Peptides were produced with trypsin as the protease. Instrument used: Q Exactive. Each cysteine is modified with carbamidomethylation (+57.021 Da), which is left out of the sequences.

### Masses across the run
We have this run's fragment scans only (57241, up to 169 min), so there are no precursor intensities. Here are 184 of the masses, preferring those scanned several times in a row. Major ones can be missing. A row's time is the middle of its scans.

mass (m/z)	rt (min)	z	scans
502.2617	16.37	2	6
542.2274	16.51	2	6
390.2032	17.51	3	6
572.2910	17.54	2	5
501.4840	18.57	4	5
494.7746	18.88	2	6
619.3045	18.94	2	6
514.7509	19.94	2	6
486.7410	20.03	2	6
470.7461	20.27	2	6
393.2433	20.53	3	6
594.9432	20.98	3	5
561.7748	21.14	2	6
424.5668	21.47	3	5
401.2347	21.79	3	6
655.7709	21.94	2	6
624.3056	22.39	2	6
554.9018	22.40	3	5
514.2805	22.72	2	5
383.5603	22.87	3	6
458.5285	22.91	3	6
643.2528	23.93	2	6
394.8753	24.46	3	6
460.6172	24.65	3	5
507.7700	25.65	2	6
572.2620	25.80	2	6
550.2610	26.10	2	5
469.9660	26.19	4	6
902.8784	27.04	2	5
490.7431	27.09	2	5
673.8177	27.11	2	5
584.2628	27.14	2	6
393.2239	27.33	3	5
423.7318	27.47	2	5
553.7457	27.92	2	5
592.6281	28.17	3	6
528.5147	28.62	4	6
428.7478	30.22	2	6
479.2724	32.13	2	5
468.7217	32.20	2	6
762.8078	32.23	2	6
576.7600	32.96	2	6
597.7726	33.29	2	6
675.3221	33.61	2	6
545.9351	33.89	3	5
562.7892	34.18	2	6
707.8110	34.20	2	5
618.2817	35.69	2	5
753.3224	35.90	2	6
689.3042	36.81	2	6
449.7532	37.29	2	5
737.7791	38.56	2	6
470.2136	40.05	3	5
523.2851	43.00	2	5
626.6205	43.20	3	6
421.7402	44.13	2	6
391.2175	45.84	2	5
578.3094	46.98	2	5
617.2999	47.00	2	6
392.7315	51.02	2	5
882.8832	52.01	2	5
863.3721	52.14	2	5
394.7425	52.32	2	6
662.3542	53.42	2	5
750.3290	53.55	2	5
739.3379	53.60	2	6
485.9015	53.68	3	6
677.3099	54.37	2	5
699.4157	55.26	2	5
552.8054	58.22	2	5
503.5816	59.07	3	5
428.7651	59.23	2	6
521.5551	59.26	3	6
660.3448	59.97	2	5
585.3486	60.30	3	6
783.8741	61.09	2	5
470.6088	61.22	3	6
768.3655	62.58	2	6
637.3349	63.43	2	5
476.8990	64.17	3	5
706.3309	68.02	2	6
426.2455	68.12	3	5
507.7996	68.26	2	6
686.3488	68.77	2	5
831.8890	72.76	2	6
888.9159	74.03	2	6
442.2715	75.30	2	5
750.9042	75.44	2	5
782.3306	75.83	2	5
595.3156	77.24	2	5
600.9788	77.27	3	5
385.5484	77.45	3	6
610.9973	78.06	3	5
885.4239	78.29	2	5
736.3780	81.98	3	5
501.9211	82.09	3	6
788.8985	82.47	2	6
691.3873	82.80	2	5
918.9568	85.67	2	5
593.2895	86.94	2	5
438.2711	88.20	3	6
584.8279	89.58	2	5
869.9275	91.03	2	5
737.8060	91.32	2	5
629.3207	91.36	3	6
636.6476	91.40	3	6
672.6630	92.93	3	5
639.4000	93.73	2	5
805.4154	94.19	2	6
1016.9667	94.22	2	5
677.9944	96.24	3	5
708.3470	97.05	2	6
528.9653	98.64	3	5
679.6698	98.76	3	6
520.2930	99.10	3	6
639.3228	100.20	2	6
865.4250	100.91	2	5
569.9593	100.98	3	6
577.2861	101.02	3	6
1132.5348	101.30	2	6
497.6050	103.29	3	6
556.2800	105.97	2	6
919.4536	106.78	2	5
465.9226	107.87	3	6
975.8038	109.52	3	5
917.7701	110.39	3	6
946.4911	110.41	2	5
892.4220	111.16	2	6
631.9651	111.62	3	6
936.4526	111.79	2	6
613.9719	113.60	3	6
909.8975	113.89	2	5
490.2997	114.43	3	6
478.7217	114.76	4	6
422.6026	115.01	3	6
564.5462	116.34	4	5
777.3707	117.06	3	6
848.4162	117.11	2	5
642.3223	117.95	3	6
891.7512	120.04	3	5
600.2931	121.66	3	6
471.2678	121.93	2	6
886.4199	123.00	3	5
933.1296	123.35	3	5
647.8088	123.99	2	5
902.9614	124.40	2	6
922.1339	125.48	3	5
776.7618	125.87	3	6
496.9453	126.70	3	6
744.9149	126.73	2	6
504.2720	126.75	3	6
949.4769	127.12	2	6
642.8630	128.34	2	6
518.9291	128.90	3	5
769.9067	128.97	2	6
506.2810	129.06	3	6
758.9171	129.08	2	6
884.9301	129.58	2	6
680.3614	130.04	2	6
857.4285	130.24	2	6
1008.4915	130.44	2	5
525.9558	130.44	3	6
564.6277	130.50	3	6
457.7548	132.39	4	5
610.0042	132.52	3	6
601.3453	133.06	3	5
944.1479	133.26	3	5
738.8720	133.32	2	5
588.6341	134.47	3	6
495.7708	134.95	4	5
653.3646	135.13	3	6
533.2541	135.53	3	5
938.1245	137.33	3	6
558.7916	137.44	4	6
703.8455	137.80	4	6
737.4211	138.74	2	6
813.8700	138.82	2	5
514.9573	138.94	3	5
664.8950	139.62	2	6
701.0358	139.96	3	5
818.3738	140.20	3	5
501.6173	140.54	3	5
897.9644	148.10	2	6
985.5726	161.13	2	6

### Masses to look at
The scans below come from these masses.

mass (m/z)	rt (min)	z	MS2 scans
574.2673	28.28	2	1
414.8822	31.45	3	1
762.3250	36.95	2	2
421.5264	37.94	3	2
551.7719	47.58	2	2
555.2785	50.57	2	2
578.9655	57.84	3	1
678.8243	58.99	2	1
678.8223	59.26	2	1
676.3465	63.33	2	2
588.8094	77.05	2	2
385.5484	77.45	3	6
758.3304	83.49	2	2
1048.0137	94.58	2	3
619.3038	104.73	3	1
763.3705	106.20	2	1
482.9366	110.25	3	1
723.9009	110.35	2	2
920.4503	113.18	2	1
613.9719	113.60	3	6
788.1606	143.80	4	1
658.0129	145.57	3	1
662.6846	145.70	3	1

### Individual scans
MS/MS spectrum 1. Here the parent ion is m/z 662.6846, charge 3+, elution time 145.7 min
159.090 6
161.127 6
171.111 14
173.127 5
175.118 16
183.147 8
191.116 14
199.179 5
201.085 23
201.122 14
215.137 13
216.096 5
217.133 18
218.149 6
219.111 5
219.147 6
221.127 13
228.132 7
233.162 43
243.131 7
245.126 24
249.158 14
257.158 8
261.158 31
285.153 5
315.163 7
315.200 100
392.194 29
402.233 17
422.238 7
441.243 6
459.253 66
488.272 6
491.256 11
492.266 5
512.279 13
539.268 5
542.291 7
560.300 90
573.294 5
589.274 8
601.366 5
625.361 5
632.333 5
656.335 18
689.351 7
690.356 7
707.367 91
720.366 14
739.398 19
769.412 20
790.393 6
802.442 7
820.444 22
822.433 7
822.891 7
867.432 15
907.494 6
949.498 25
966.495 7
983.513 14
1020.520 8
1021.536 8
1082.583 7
Peak identities: nothing assigned
Leading candidate: no peptide assigned

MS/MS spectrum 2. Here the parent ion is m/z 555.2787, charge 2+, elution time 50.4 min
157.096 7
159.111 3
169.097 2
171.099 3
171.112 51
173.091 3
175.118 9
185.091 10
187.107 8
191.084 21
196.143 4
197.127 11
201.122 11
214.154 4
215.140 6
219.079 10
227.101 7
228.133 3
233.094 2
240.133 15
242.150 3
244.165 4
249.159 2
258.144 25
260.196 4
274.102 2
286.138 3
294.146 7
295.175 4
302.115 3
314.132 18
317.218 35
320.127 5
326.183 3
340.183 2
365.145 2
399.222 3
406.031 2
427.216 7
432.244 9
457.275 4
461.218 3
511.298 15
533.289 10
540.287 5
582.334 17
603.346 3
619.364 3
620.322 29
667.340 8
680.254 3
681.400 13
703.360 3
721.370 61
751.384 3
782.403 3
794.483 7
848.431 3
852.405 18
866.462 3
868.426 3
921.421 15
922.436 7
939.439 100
Peak identities:
  260.20 y2 +LK
  317.22 y3 +G
  432.24 y4 +D
  533.29 y5 +T
  620.32 y6 +S
  721.37 y7 +T
  852.41 y8 +M
  939.44 y9 +S
  171.11 b2 +AV
  258.14 b3 +S
  703.36 y7-H2O
  461.22 y9-H2O++
  240.13 b3-H2O
  159.11 VS-CO internal
  169.10 VS-H2O internal
  187.11 VS internal
  191.08 SM-CO internal
  219.08 SM internal
  233.09 MT internal
  274.10 TDG internal
  286.14 DGL internal
  302.12 SMT-H2O internal
  320.13 SMT internal
Leading candidate: AVSMTSTDGLK 99%

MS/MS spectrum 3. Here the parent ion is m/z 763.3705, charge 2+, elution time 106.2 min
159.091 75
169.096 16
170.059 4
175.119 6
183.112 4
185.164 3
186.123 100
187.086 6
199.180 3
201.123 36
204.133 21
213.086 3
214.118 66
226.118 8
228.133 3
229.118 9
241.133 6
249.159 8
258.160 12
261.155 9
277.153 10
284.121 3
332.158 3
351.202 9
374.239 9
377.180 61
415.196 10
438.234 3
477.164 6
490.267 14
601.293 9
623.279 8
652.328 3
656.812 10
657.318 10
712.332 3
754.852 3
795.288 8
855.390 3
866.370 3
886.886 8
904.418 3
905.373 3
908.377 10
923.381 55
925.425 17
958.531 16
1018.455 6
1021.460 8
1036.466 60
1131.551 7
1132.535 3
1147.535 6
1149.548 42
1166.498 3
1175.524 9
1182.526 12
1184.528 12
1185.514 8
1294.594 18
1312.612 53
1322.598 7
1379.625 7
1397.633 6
Peak identities: nothing assigned
Leading candidate: no peptide assigned

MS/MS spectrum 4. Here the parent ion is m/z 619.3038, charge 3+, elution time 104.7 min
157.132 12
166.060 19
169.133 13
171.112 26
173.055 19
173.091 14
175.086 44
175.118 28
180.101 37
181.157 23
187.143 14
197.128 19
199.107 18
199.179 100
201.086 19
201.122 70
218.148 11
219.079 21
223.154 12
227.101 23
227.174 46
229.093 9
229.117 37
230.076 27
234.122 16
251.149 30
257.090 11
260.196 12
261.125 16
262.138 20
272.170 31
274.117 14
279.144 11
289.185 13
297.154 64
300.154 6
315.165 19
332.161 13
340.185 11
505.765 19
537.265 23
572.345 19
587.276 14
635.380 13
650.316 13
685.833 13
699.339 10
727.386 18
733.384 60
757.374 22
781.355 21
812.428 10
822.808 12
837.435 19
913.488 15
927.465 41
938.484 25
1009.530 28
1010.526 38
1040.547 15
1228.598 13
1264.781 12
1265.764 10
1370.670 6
Peak identities:
  262.14 y2 +DK
  537.27 y4 +FQ
  733.38 y6 +PV
  927.47 y8 +GH
  1040.55 y9 +L
  757.37 y13++
  173.06 b2 +GD
  230.08 b3 +G
Leading candidate: GDGIAEAW[+15.9949]LGHPVFQDK 70%

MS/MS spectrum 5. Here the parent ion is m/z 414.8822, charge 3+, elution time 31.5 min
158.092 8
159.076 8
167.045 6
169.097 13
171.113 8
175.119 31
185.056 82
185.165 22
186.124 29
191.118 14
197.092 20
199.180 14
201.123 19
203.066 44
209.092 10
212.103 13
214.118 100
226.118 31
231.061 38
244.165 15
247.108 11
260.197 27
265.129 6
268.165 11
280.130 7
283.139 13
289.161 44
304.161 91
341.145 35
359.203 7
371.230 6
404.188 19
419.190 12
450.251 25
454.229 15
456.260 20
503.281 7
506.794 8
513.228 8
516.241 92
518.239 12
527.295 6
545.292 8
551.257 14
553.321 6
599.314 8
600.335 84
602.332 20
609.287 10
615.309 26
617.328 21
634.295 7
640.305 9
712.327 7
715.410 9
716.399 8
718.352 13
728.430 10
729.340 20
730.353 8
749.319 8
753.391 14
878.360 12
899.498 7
Peak identities:
  260.20 y2 +IK
  503.28 y4 +QD
  600.34 y5 +P
  728.43 y6 +K
  899.50 y8 +GN
  450.25 y8++
  506.79 y9++ +L
  231.06 b2 +DD
  203.07 a2
Leading candidate: DDLGNKPQDIK 99%

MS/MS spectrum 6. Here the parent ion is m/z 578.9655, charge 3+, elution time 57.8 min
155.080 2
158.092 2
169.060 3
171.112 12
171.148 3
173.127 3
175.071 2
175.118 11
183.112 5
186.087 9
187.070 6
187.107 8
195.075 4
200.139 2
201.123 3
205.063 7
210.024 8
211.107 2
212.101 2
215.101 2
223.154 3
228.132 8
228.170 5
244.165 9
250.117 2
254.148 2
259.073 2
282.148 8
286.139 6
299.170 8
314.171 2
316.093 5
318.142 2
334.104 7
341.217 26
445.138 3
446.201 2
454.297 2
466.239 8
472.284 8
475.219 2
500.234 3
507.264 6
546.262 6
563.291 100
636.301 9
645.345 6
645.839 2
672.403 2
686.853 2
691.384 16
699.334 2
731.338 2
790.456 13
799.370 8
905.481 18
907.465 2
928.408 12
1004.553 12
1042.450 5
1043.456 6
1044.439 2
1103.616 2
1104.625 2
Peak identities:
  175.12 y1 +R
  466.24 y4 +GYA
  563.29 y5 +P
  282.15 y5++
  691.38 y6 +K
  790.46 y7 +V
  905.48 y8 +D
  1004.55 y9 +V
  1103.62 y10 +V
  645.35 y12++ +GE
  171.11 b2 +LG
  299.17 b3 +Q
  446.20 b4 +M[+15.9949]
  731.34 b7 +GEV
  158.09 y1-NH3
  546.26 y5-NH3
  928.41 b9-NH3
  155.08 PG internal
  169.06 GE-H2O internal
  186.09 GQ internal
  187.07 GE internal
  187.11 VD-CO internal
  205.06 M[+15.9949]G internal
  215.10 VD internal
  228.17 VK internal
  286.14 GEV internal
  314.17 VVD internal
  316.09 M[+15.9949]GE-H2O internal
  318.14 PGY internal
  334.10 M[+15.9949]GE internal
  1104.63 y10 isotope
Leading candidate: LGQM[+15.9949]GEVVDVKPGYAR 99%

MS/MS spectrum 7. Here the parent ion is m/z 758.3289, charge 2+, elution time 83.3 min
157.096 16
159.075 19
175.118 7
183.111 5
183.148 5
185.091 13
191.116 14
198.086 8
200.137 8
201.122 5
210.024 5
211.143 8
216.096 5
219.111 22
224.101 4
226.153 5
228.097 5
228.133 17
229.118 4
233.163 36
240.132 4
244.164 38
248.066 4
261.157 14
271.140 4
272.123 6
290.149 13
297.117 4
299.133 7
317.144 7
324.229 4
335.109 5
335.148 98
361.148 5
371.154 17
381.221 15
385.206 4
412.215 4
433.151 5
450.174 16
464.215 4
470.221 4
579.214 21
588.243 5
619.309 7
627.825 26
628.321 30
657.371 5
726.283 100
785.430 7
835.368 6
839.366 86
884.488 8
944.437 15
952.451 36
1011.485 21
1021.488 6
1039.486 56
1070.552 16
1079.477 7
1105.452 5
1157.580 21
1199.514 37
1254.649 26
Peak identities:
  175.12 y1 +R
  335.15 y2 +C
  450.17 y3 +D
  579.21 y4 +E
  726.28 y5 +F
  839.37 y6 +I
  952.45 y7 +L
  1039.49 y8 +S
  1199.51 y9 +C
  159.08 b2 +AS
  216.10 b3 +G
  317.14 b4 +T
  433.15 y3-NH3
  198.09 b3-H2O
  299.13 b4-H2O
  183.11 SL-H2O internal
  201.12 SL internal
  233.16 IF-CO internal
  261.16 IF internal
Leading candidate: ASGTCSLIFEDCR 99%

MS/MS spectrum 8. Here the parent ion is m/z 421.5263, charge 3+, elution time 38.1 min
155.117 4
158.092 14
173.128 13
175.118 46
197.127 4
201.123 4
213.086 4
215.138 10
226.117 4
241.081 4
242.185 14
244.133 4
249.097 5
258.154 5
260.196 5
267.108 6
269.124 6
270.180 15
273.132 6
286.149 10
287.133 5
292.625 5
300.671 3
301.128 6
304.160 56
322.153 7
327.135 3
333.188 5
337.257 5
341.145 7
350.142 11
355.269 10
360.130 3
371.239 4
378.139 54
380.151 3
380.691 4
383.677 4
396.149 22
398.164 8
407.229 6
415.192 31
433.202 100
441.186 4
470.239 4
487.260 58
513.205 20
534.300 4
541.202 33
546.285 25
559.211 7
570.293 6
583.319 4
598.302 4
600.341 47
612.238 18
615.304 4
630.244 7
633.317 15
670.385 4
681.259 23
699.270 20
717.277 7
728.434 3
Peak identities:
  175.12 y1 +R
  304.16 y2 +E
  433.20 y3 +E
  546.29 y4 +L
  633.32 y5 +S
  396.15 b3 +EEH
  559.21 b4 +Y
  630.24 b5 +A
  717.28 b6 +S
  158.09 y1-NH3
  286.15 y2-H2O
  287.13 y2-NH3
  415.19 y3-H2O
  615.30 y5-H2O
  241.08 b2-H2O
  378.14 b3-H2O
  541.20 b4-H2O
  612.24 b5-H2O
  699.27 b6-H2O
  350.14 b6-H2O++
  173.13 SL-CO internal
  201.12 SL internal
  249.10 EH-H2O internal
  267.11 EH internal
  273.13 HY-CO internal
  301.13 HY internal
Leading candidate: EEHYASLEER 98%

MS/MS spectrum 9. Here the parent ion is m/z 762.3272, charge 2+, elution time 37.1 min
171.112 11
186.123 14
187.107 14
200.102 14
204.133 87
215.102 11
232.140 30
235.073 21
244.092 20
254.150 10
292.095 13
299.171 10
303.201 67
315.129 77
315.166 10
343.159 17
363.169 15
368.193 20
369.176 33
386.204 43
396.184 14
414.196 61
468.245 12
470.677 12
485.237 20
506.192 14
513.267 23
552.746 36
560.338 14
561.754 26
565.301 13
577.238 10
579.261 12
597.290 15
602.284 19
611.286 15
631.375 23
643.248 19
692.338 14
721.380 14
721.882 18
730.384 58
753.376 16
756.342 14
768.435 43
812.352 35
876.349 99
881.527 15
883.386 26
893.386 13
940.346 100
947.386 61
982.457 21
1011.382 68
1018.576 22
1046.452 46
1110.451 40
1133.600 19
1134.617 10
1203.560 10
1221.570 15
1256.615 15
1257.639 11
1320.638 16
Peak identities:
  232.14 y2 +GR
  940.35 y8
  470.68 y8++
  1011.38 y9 +A
  506.19 y9++
  1110.45 y10 +V
  200.10 b3 +AGA
  315.13 b4 +D
  414.20 b5 +V
  513.27 b6 +V
  1046.45 b11
  396.18 b5-H2O
  386.20 a5
  244.09 GAD internal
  343.16 GADV internal
Leading candidate: AGADVVAPSDM[+31.9898]MDGR 45%; AGADVVAPSDMM[+31.9898]DGR 45%
Localization is not certain.

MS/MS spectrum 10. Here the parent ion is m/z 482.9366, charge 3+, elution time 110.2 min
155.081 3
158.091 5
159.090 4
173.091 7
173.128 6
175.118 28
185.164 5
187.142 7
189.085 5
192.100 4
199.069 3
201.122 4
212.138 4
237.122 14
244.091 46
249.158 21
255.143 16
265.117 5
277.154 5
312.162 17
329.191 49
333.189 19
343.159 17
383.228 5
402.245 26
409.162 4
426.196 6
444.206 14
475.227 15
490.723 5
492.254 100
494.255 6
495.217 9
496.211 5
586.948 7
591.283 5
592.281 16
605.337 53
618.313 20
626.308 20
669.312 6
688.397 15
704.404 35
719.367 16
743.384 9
Peak identities:
  175.12 y1 +R
  329.19 y3 +GP
  492.25 y4 +Y
  605.34 y5 +L
  704.40 y6 +V
  244.09 b2 +DQ
  343.16 b3 +V
  444.21 b4 +T
  743.38 b7 +SIV
  158.09 y1-NH3
  255.14 y2-NH3
  312.16 y3-NH3
  475.23 y4-NH3
  426.20 b4-H2O
  626.31 b6-H2O
  155.08 GP internal
  173.13 VT-CO internal
  189.09 TS internal
  201.12 VT internal
  249.16 LY-CO internal
  277.15 LY internal
Leading candidate: DQVTSIVVLYGPR 99%

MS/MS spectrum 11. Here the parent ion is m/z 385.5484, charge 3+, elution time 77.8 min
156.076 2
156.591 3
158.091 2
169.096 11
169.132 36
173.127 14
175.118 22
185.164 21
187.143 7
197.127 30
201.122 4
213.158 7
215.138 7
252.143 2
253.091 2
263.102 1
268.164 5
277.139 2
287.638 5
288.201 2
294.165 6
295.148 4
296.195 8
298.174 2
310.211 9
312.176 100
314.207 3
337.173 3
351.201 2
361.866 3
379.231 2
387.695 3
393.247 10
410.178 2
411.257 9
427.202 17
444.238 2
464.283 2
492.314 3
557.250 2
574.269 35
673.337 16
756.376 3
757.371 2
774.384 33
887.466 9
Peak identities:
  175.12 y1 +R
  312.18 y2 +H
  156.59 y2++
  427.20 y3 +D
  574.27 y4 +F
  287.64 y4++
  673.34 y5 +V
  337.17 y5++
  774.38 y6 +T
  387.70 y6++
  887.47 y7 +I
  444.24 y7++
  361.87 y9+++ +PV
  169.10 b2 +AP
  268.16 b3 +V
  158.09 y1-NH3
  294.17 y2-H2O
  295.15 y2-NH3
  410.18 y3-NH3
  756.38 y6-H2O
  464.28 b5-H2O
  169.13 PV-CO internal
  173.13 TV-CO internal
  185.16 VI-CO internal
  187.14 IT-CO internal
  197.13 PV internal
  201.12 TV internal
  213.16 VI internal
  215.14 IT internal
  253.09 DH internal
  263.10 FD internal
  296.20 VIT-H2O internal
  310.21 PVI internal
  314.21 VIT internal
  411.26 PVIT internal
Leading candidate: APVITVFDHR 99%

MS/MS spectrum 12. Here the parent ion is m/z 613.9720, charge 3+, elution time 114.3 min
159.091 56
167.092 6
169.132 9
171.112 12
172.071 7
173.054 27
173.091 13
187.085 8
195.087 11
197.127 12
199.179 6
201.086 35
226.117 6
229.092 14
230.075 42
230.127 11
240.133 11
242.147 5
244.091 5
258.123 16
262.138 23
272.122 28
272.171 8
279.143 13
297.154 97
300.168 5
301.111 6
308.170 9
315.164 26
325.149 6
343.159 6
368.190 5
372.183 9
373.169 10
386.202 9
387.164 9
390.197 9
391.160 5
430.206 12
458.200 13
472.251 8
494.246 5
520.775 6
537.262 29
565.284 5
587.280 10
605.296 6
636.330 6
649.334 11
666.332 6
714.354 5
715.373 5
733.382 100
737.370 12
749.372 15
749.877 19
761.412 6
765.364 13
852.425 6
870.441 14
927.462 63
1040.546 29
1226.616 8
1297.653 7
Peak identities:
  262.14 y2 +DK
  390.20 y3 +Q
  537.26 y4 +F
  636.33 y5 +V
  733.38 y6 +P
  870.44 y7 +H
  927.46 y8 +G
  1040.55 y9 +L
  520.78 y9++
  1226.62 y10 +W
  1297.65 y11 +A
  649.33 y11++
  749.37 y13++ +AE
  173.05 b2 +GD
  230.08 b3 +G
  343.16 b4 +I
  372.18 y3-H2O
  373.17 y3-NH3
  187.09 y3-NH3++
  715.37 y6-H2O
  852.43 y7-H2O
  605.30 y10-NH3++
  325.15 b4-H2O
  315.16 a4
  167.09 GH-CO internal
  169.13 PV-CO internal
  171.11 GI internal
  173.09 AE-CO internal
  195.09 GH internal
  197.13 PV internal
  201.09 AE internal
  230.13 AW-CO internal
  242.15 GIA internal
  244.09 QD internal
  258.12 AW internal
  272.12 AEA internal
  272.17 WL-CO internal
  300.17 WL internal
  308.17 LGH internal
  387.16 EAW internal
  391.16 FQD internal
  458.20 AEAW internal
  472.25 PVFQ internal
  494.25 WLGH internal
  587.28 PVFQD internal
  159.09 Imm-W
  749.88 y13++ isotope
Leading candidate: GDGIAEAWLGHPVFQDK 99%

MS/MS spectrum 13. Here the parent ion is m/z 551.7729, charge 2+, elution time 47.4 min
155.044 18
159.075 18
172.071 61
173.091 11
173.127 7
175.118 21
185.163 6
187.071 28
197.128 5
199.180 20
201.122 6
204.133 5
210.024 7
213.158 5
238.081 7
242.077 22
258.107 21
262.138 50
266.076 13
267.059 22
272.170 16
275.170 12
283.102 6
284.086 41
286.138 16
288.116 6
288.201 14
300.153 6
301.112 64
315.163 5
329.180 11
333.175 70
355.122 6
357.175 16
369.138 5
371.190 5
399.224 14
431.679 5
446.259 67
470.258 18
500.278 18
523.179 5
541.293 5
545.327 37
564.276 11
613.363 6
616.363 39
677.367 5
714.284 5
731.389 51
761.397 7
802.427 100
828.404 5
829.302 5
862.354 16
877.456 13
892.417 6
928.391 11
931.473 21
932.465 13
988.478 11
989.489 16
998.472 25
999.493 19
Peak identities:
  262.14 y2 +DK
  333.18 y3 +A
  446.26 y4 +L
  545.33 y5 +V
  616.36 y6 +A
  731.39 y7 +D
  802.43 y8 +A
  931.47 y9 +E
  172.07 b2 +NG
  301.11 b3 +E
  315.16 y3-H2O
  155.04 b2-NH3
  283.10 b3-H2O
  284.09 b3-NH3
  355.12 b4-NH3
  159.08 GE-CO internal
  185.16 VL-CO internal
  187.07 GE internal
  213.16 VL internal
  258.11 GEA internal
  286.14 DAV internal
  300.15 LAD internal
  357.18 ADAV internal
  399.22 DAVL internal
Leading candidate: NGEADAVLADK 99%

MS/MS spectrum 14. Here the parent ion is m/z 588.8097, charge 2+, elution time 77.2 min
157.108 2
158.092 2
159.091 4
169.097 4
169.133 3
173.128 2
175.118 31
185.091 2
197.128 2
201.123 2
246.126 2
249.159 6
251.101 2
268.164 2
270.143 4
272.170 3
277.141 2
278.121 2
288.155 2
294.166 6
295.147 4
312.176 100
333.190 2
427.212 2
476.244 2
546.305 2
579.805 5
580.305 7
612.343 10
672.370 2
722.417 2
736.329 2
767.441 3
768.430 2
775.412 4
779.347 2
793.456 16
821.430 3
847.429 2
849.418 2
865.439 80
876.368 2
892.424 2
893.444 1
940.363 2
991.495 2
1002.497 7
Peak identities: nothing assigned
Leading candidate: no confident match

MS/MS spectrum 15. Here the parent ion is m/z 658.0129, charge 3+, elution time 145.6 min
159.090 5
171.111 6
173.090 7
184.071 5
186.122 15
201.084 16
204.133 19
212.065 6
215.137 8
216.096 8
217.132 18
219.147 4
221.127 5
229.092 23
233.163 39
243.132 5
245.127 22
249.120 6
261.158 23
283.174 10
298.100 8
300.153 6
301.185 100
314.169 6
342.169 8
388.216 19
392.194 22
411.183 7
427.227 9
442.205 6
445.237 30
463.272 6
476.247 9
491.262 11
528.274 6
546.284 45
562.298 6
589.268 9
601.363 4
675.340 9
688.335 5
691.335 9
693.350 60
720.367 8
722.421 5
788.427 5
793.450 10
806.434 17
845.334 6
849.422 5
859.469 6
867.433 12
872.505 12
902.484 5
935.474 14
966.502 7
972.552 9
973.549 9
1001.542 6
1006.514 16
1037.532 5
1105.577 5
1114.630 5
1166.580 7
Peak identities:
  204.13 y2 +GK
  301.19 y3 +P
  388.22 y4 +S
  445.24 y5 +G
  546.28 y6 +T
  693.35 y7 +F
  806.43 y8 +I
  935.47 y9 +E
  1006.51 y10 +A
  1105.58 y11 +V
  261.16 b2 +FL
  476.25 b4 +SQ
  720.37 b6 +PF
  867.43 b7 +F
  966.50 b8 +V
  1037.53 b9 +A
  1166.58 b10 +E
  186.12 y2-H2O
  283.17 y3-H2O
  427.23 y5-H2O
  528.27 y6-H2O
  675.34 y7-H2O
  788.43 y8-H2O
  849.42 b7-H2O
  233.16 a2
  171.11 VA internal
  173.09 AE-CO internal
  201.08 AE internal
  215.14 EI-CO internal
  216.10 SQ internal
  217.13 PF-CO internal
  221.13 FT-CO internal
  243.13 EI internal
  245.13 PF internal
  249.12 FT internal
  300.15 VAE internal
  314.17 AEI internal
  392.19 PFF internal
  491.26 PFFV internal
  562.30 PFFVA internal
  691.34 PFFVAE internal
Leading candidate: FLSQPFFVAEIFTGSPGK 99%

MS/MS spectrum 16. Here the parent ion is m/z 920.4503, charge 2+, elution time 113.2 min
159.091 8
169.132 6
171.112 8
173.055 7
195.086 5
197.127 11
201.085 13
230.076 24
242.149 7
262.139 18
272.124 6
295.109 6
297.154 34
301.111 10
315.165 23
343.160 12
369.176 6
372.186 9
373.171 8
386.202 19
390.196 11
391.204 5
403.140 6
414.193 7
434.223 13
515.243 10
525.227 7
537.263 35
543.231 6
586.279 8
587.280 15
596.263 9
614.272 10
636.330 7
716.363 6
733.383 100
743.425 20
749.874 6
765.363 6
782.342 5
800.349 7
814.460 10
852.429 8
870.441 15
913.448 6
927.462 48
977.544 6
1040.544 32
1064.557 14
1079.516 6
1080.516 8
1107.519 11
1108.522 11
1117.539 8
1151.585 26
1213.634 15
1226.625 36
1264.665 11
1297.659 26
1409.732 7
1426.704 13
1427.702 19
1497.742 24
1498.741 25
The same neutral mass as scan 12, at another charge. Shared peaks include that scan's y4, y5, y6, y7, y8, y9, y10 and y11.
Peak identities:
  262.14 y2 +DK
  390.20 y3 +Q
  537.26 y4 +F
  636.33 y5 +V
  733.38 y6 +P
  870.44 y7 +H
  927.46 y8 +G
  1040.54 y9 +L
  1226.63 y10 +W
  1297.66 y11 +A
  1426.70 y12 +E
  1497.74 y13 +A
  173.06 b2 +GD
  230.08 b3 +G
  343.16 b4 +I
  414.19 b5 +A
  614.27 b7 +EA
  800.35 b8 +W
  1107.52 b11 +LGH
  372.19 y3-H2O
  373.17 y3-NH3
  716.36 y6-NH3
  852.43 y7-H2O
  525.23 b6-H2O
  596.26 b7-H2O
  782.34 b8-H2O
  315.17 a4
  386.20 a5
  586.28 a7
  1079.52 a11
  169.13 PV-CO internal
  171.11 GI internal
  195.09 GH internal
  197.13 PV internal
  201.09 AE internal
  242.15 GIA internal
  272.12 AEA internal
  391.20 GHPV internal
  587.28 PVFQD internal
  159.09 Imm-W
  1080.52 a11 isotope
  1108.52 b11 isotope
  1427.70 y12 isotope
  1498.74 y13 isotope
Leading candidate: GDGIAEAWLGHPVFQDK 99%

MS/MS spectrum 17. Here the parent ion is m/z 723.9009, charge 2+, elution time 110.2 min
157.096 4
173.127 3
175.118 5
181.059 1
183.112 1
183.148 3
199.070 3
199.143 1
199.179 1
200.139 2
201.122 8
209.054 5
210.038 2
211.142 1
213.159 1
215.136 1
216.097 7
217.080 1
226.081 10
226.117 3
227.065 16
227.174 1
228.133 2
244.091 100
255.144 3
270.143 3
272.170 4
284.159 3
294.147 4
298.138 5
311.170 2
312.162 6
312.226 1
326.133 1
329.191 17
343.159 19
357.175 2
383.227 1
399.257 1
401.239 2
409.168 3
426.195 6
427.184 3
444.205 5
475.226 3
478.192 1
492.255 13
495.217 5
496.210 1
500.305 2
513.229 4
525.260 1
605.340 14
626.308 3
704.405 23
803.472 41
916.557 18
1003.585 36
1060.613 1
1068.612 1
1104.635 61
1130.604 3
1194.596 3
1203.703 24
Same neutral mass as scan 10, in a different charge state and at about the same time. Recurring here: that scan's b2, b3, b4, y1, y3, y4, y5 and y6.
Peak identities:
  175.12 y1 +R
  272.17 y2 +P
  329.19 y3 +G
  492.26 y4 +Y
  605.34 y5 +L
  704.41 y6 +V
  803.47 y7 +V
  916.56 y8 +I
  1003.59 y9 +S
  1104.64 y10 +T
  1203.70 y11 +V
  244.09 b2 +DQ
  343.16 b3 +V
  444.21 b4 +T
  255.14 y2-NH3
  312.16 y3-NH3
  475.23 y4-NH3
  226.08 b2-H2O
  227.07 b2-NH3
  326.13 b3-NH3
  426.20 b4-H2O
  427.18 b4-NH3
  513.23 b5-H2O
  626.31 b6-H2O
  216.10 a2
  173.13 VT-CO internal
  183.11 VT-H2O internal
  199.14 VV internal
  200.14 QV-CO internal
  201.12 VT internal
  213.16 IV internal
  228.13 QV internal
  312.23 IVV internal
  399.26 SIVV internal
  401.24 VTSI internal
Leading candidate: DQVTSIVVLYGPR 99%

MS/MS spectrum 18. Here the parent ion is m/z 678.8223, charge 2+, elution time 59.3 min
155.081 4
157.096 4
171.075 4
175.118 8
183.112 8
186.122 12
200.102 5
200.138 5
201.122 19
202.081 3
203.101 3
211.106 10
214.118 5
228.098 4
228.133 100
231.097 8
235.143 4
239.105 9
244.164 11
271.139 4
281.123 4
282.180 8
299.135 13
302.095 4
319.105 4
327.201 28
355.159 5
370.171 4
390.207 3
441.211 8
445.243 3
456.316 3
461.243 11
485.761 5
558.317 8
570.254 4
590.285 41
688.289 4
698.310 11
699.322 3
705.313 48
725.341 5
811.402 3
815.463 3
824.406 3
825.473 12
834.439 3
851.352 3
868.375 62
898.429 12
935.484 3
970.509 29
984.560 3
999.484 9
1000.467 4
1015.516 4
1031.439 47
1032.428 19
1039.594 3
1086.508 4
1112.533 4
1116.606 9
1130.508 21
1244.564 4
Peak identities:
  441.21 y3 +M[+15.9949]FK
  570.25 y4 +E
  698.31 y5 +Q
  811.40 y6 +I
  898.43 y7 +S
  999.48 y8 +T
  1086.51 y9 +S
  157.10 b2 +VG
  271.14 b3 +N
  935.48 y8-CH4SO
Leading candidate: VGNSTSIQEM[+15.9949]FK 90%

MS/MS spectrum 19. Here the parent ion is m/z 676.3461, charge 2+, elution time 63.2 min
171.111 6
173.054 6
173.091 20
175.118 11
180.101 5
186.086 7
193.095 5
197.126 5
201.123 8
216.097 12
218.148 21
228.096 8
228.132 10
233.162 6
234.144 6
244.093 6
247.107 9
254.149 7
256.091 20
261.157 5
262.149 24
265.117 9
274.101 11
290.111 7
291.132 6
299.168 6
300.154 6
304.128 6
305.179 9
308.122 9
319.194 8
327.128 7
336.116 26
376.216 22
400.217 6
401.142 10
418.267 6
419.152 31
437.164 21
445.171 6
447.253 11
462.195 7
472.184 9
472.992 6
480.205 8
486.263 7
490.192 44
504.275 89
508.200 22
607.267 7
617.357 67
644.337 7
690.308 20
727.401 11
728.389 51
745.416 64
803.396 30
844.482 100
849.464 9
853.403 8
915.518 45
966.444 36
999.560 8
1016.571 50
Peak identities: nothing assigned
Leading candidate: unidentified

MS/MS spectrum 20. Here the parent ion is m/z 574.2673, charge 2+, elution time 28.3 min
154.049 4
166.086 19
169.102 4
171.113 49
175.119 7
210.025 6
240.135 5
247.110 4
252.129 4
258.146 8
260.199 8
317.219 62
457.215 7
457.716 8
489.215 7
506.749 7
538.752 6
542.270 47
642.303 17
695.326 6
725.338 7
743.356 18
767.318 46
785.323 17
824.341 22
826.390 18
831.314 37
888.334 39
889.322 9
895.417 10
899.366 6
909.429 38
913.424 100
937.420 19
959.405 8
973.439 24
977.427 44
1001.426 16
Compared with scan 2, this peptide measures about 37.98 Da heavier. The peaks in common include scan 2's b2, b3, y2 and y3. Shifted by that mass: scan 2's y9 to 977.43.
Peak identities:
  260.20 y2 +LK
  317.22 y3 +G
  642.30 y6 +STD[+21.9819]
  743.36 y7 +T
  977.43 y9 +SM[+15.9949]
  489.22 y9++
  538.75 y10++ +V
  171.11 b2 +AV
  258.15 b3 +S
  831.31 b8
  888.33 b9 +G
  1001.43 b10 +L
  725.34 y7-H2O
  826.39 y8-CH4SO
  913.42 y9-CH4SO
  959.41 y9-H2O
  457.22 y9-CH4SO++
  506.75 y10-CH4SO++
  240.14 b3-H2O
  767.32 b8-CH4SO
  824.34 b9-CH4SO
  937.42 b10-CH4SO
  542.27 precursor-CH4SO++
  457.72 y9-CH4SO++ isotope
Leading candidate: AVSM[+15.9949]TSTDGLK with a sodium ion in place of a proton (+21.982 Da) (unlocalised) 90%

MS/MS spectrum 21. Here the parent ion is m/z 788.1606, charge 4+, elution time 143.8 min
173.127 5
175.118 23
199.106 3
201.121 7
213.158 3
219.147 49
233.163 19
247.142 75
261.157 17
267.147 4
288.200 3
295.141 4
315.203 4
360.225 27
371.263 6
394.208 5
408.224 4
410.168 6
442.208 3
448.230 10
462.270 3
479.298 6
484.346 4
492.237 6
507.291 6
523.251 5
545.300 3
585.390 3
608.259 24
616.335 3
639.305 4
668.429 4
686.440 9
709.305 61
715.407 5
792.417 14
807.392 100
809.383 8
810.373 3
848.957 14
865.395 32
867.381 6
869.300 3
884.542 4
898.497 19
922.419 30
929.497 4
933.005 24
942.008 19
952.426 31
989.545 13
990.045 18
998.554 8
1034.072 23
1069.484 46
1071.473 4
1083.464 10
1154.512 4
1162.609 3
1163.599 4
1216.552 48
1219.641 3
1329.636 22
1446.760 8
Peak identities:
  175.12 y1 +R
  288.20 y2 +L
  448.23 y3 +C
  608.26 y4 +C
  709.31 y5 +T
  865.40 y7 +GV
  952.43 y8 +S
  1083.46 y9 +M
  1034.07 b19++
  1162.61 b22-H2O++
Leading candidate: TLKLTTPSFGD[+14.0157]LNHLISITMSGVTCCLR 30%; TLK[+14.0157]LTTPSFGDLNHLISITMSGVTCCLR 5%
Localization is not certain.

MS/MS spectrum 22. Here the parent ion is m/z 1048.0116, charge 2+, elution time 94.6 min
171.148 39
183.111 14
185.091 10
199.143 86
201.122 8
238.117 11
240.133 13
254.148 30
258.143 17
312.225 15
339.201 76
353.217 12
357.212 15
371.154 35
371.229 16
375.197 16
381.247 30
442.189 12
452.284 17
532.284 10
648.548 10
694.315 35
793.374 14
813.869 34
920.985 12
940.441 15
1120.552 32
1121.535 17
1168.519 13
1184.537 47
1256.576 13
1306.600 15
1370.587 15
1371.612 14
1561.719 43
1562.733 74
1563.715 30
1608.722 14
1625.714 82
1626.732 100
Peak identities:
  375.20 y3 +NNK
  694.32 y6 +M[+31.9898]GV
  793.37 y7 +V
  940.44 y8 +F
  1184.54 y10 +PM[+15.9949]
  1370.59 y12 +DA
  1625.71 y15 +PSA
  199.14 b2 +VV
  312.23 b3 +I
  1306.60 y12-CH4SO
  1561.72 y15-CH4SO
  1608.72 y15-NH3
  381.25 b4-H2O
  452.28 b5-H2O
  171.15 a2
  371.15 PSAD internal
  442.19 PSADA internal
  1562.73 y15-CH4SO isotope
Leading candidate: VVISAPSADAPM[+15.9949]FVM[+31.9898]GVNNK 35%

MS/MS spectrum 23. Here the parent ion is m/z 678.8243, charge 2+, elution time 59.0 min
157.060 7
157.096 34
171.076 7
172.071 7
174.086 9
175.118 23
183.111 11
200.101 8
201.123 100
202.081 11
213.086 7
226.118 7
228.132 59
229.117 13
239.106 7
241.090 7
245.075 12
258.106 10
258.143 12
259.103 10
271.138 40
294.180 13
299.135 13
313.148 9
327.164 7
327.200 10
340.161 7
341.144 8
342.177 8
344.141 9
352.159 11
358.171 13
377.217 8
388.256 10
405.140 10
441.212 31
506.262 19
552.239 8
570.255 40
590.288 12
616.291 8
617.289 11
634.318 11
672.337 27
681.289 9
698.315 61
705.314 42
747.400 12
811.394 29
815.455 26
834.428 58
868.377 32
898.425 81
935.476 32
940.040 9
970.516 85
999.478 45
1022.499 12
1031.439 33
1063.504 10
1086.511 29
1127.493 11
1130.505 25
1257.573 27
Same precursor as scan 18 and at about the same time. The peaks in common include that scan's b3, y3, y4, y5, y6, y7, y8 and y9.
Peak identities:
  294.18 y2 +FK
  441.21 y3 +M[+15.9949]
  570.26 y4 +E
  698.32 y5 +Q
  811.39 y6 +I
  898.43 y7 +S
  999.48 y8 +T
  1086.51 y9 +S
  1257.57 y11 +GN
  157.10 b2 +VG
  271.14 b3 +N
  358.17 b4 +S
  377.22 y3-CH4SO
  506.26 y4-CH4SO
  552.24 y4-H2O
  634.32 y5-CH4SO
  681.29 y5-NH3
  747.40 y6-CH4SO
  834.43 y7-CH4SO
  935.48 y8-CH4SO
  340.16 b4-H2O
  341.14 b4-NH3
  241.09 GNS-H2O internal
  259.10 GNS internal
  405.14 QEM[+15.9949] internal
Leading candidate: VGNSTSIQEM[+15.9949]FK 99%

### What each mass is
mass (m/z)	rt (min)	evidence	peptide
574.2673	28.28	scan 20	AVSM[+15.9949]TSTDGLK plus a sodium ion in place of a proton (+21.982 Da), site not determined
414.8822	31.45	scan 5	DDLGNKPQDIK
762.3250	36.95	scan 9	AGADVVAPSDM[+31.9898]MDGR (site uncertain)
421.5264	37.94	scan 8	EEHYASLEER
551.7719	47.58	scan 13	NGEADAVLADK
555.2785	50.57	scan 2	AVSMTSTDGLK
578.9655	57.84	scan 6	LGQM[+15.9949]GEVVDVKPGYAR
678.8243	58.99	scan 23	VGNSTSIQEM[+15.9949]FK
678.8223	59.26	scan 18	VGNSTSIQEM[+15.9949]FK
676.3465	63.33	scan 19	unlabelled
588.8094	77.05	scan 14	unlabelled
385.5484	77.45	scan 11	APVITVFDHR
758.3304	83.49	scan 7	ASGTCSLIFEDCR
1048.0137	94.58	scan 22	VVISAPSADAPM[+15.9949]FVM[+31.9898]GVNNK (only a guess)
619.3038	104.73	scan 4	GDGIAEAW[+15.9949]LGHPVFQDK (uncertain)
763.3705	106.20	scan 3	unlabelled
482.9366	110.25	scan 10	DQVTSIVVLYGPR
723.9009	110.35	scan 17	DQVTSIVVLYGPR
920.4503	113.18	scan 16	GDGIAEAWLGHPVFQDK
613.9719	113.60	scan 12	GDGIAEAWLGHPVFQDK
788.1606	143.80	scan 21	TLKLTTPSFGD[+14.0157]LNHLISITMSGVTCCLR (only a guess)
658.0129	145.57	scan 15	FLSQPFFVAEIFTGSPGK
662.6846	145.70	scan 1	unlabelled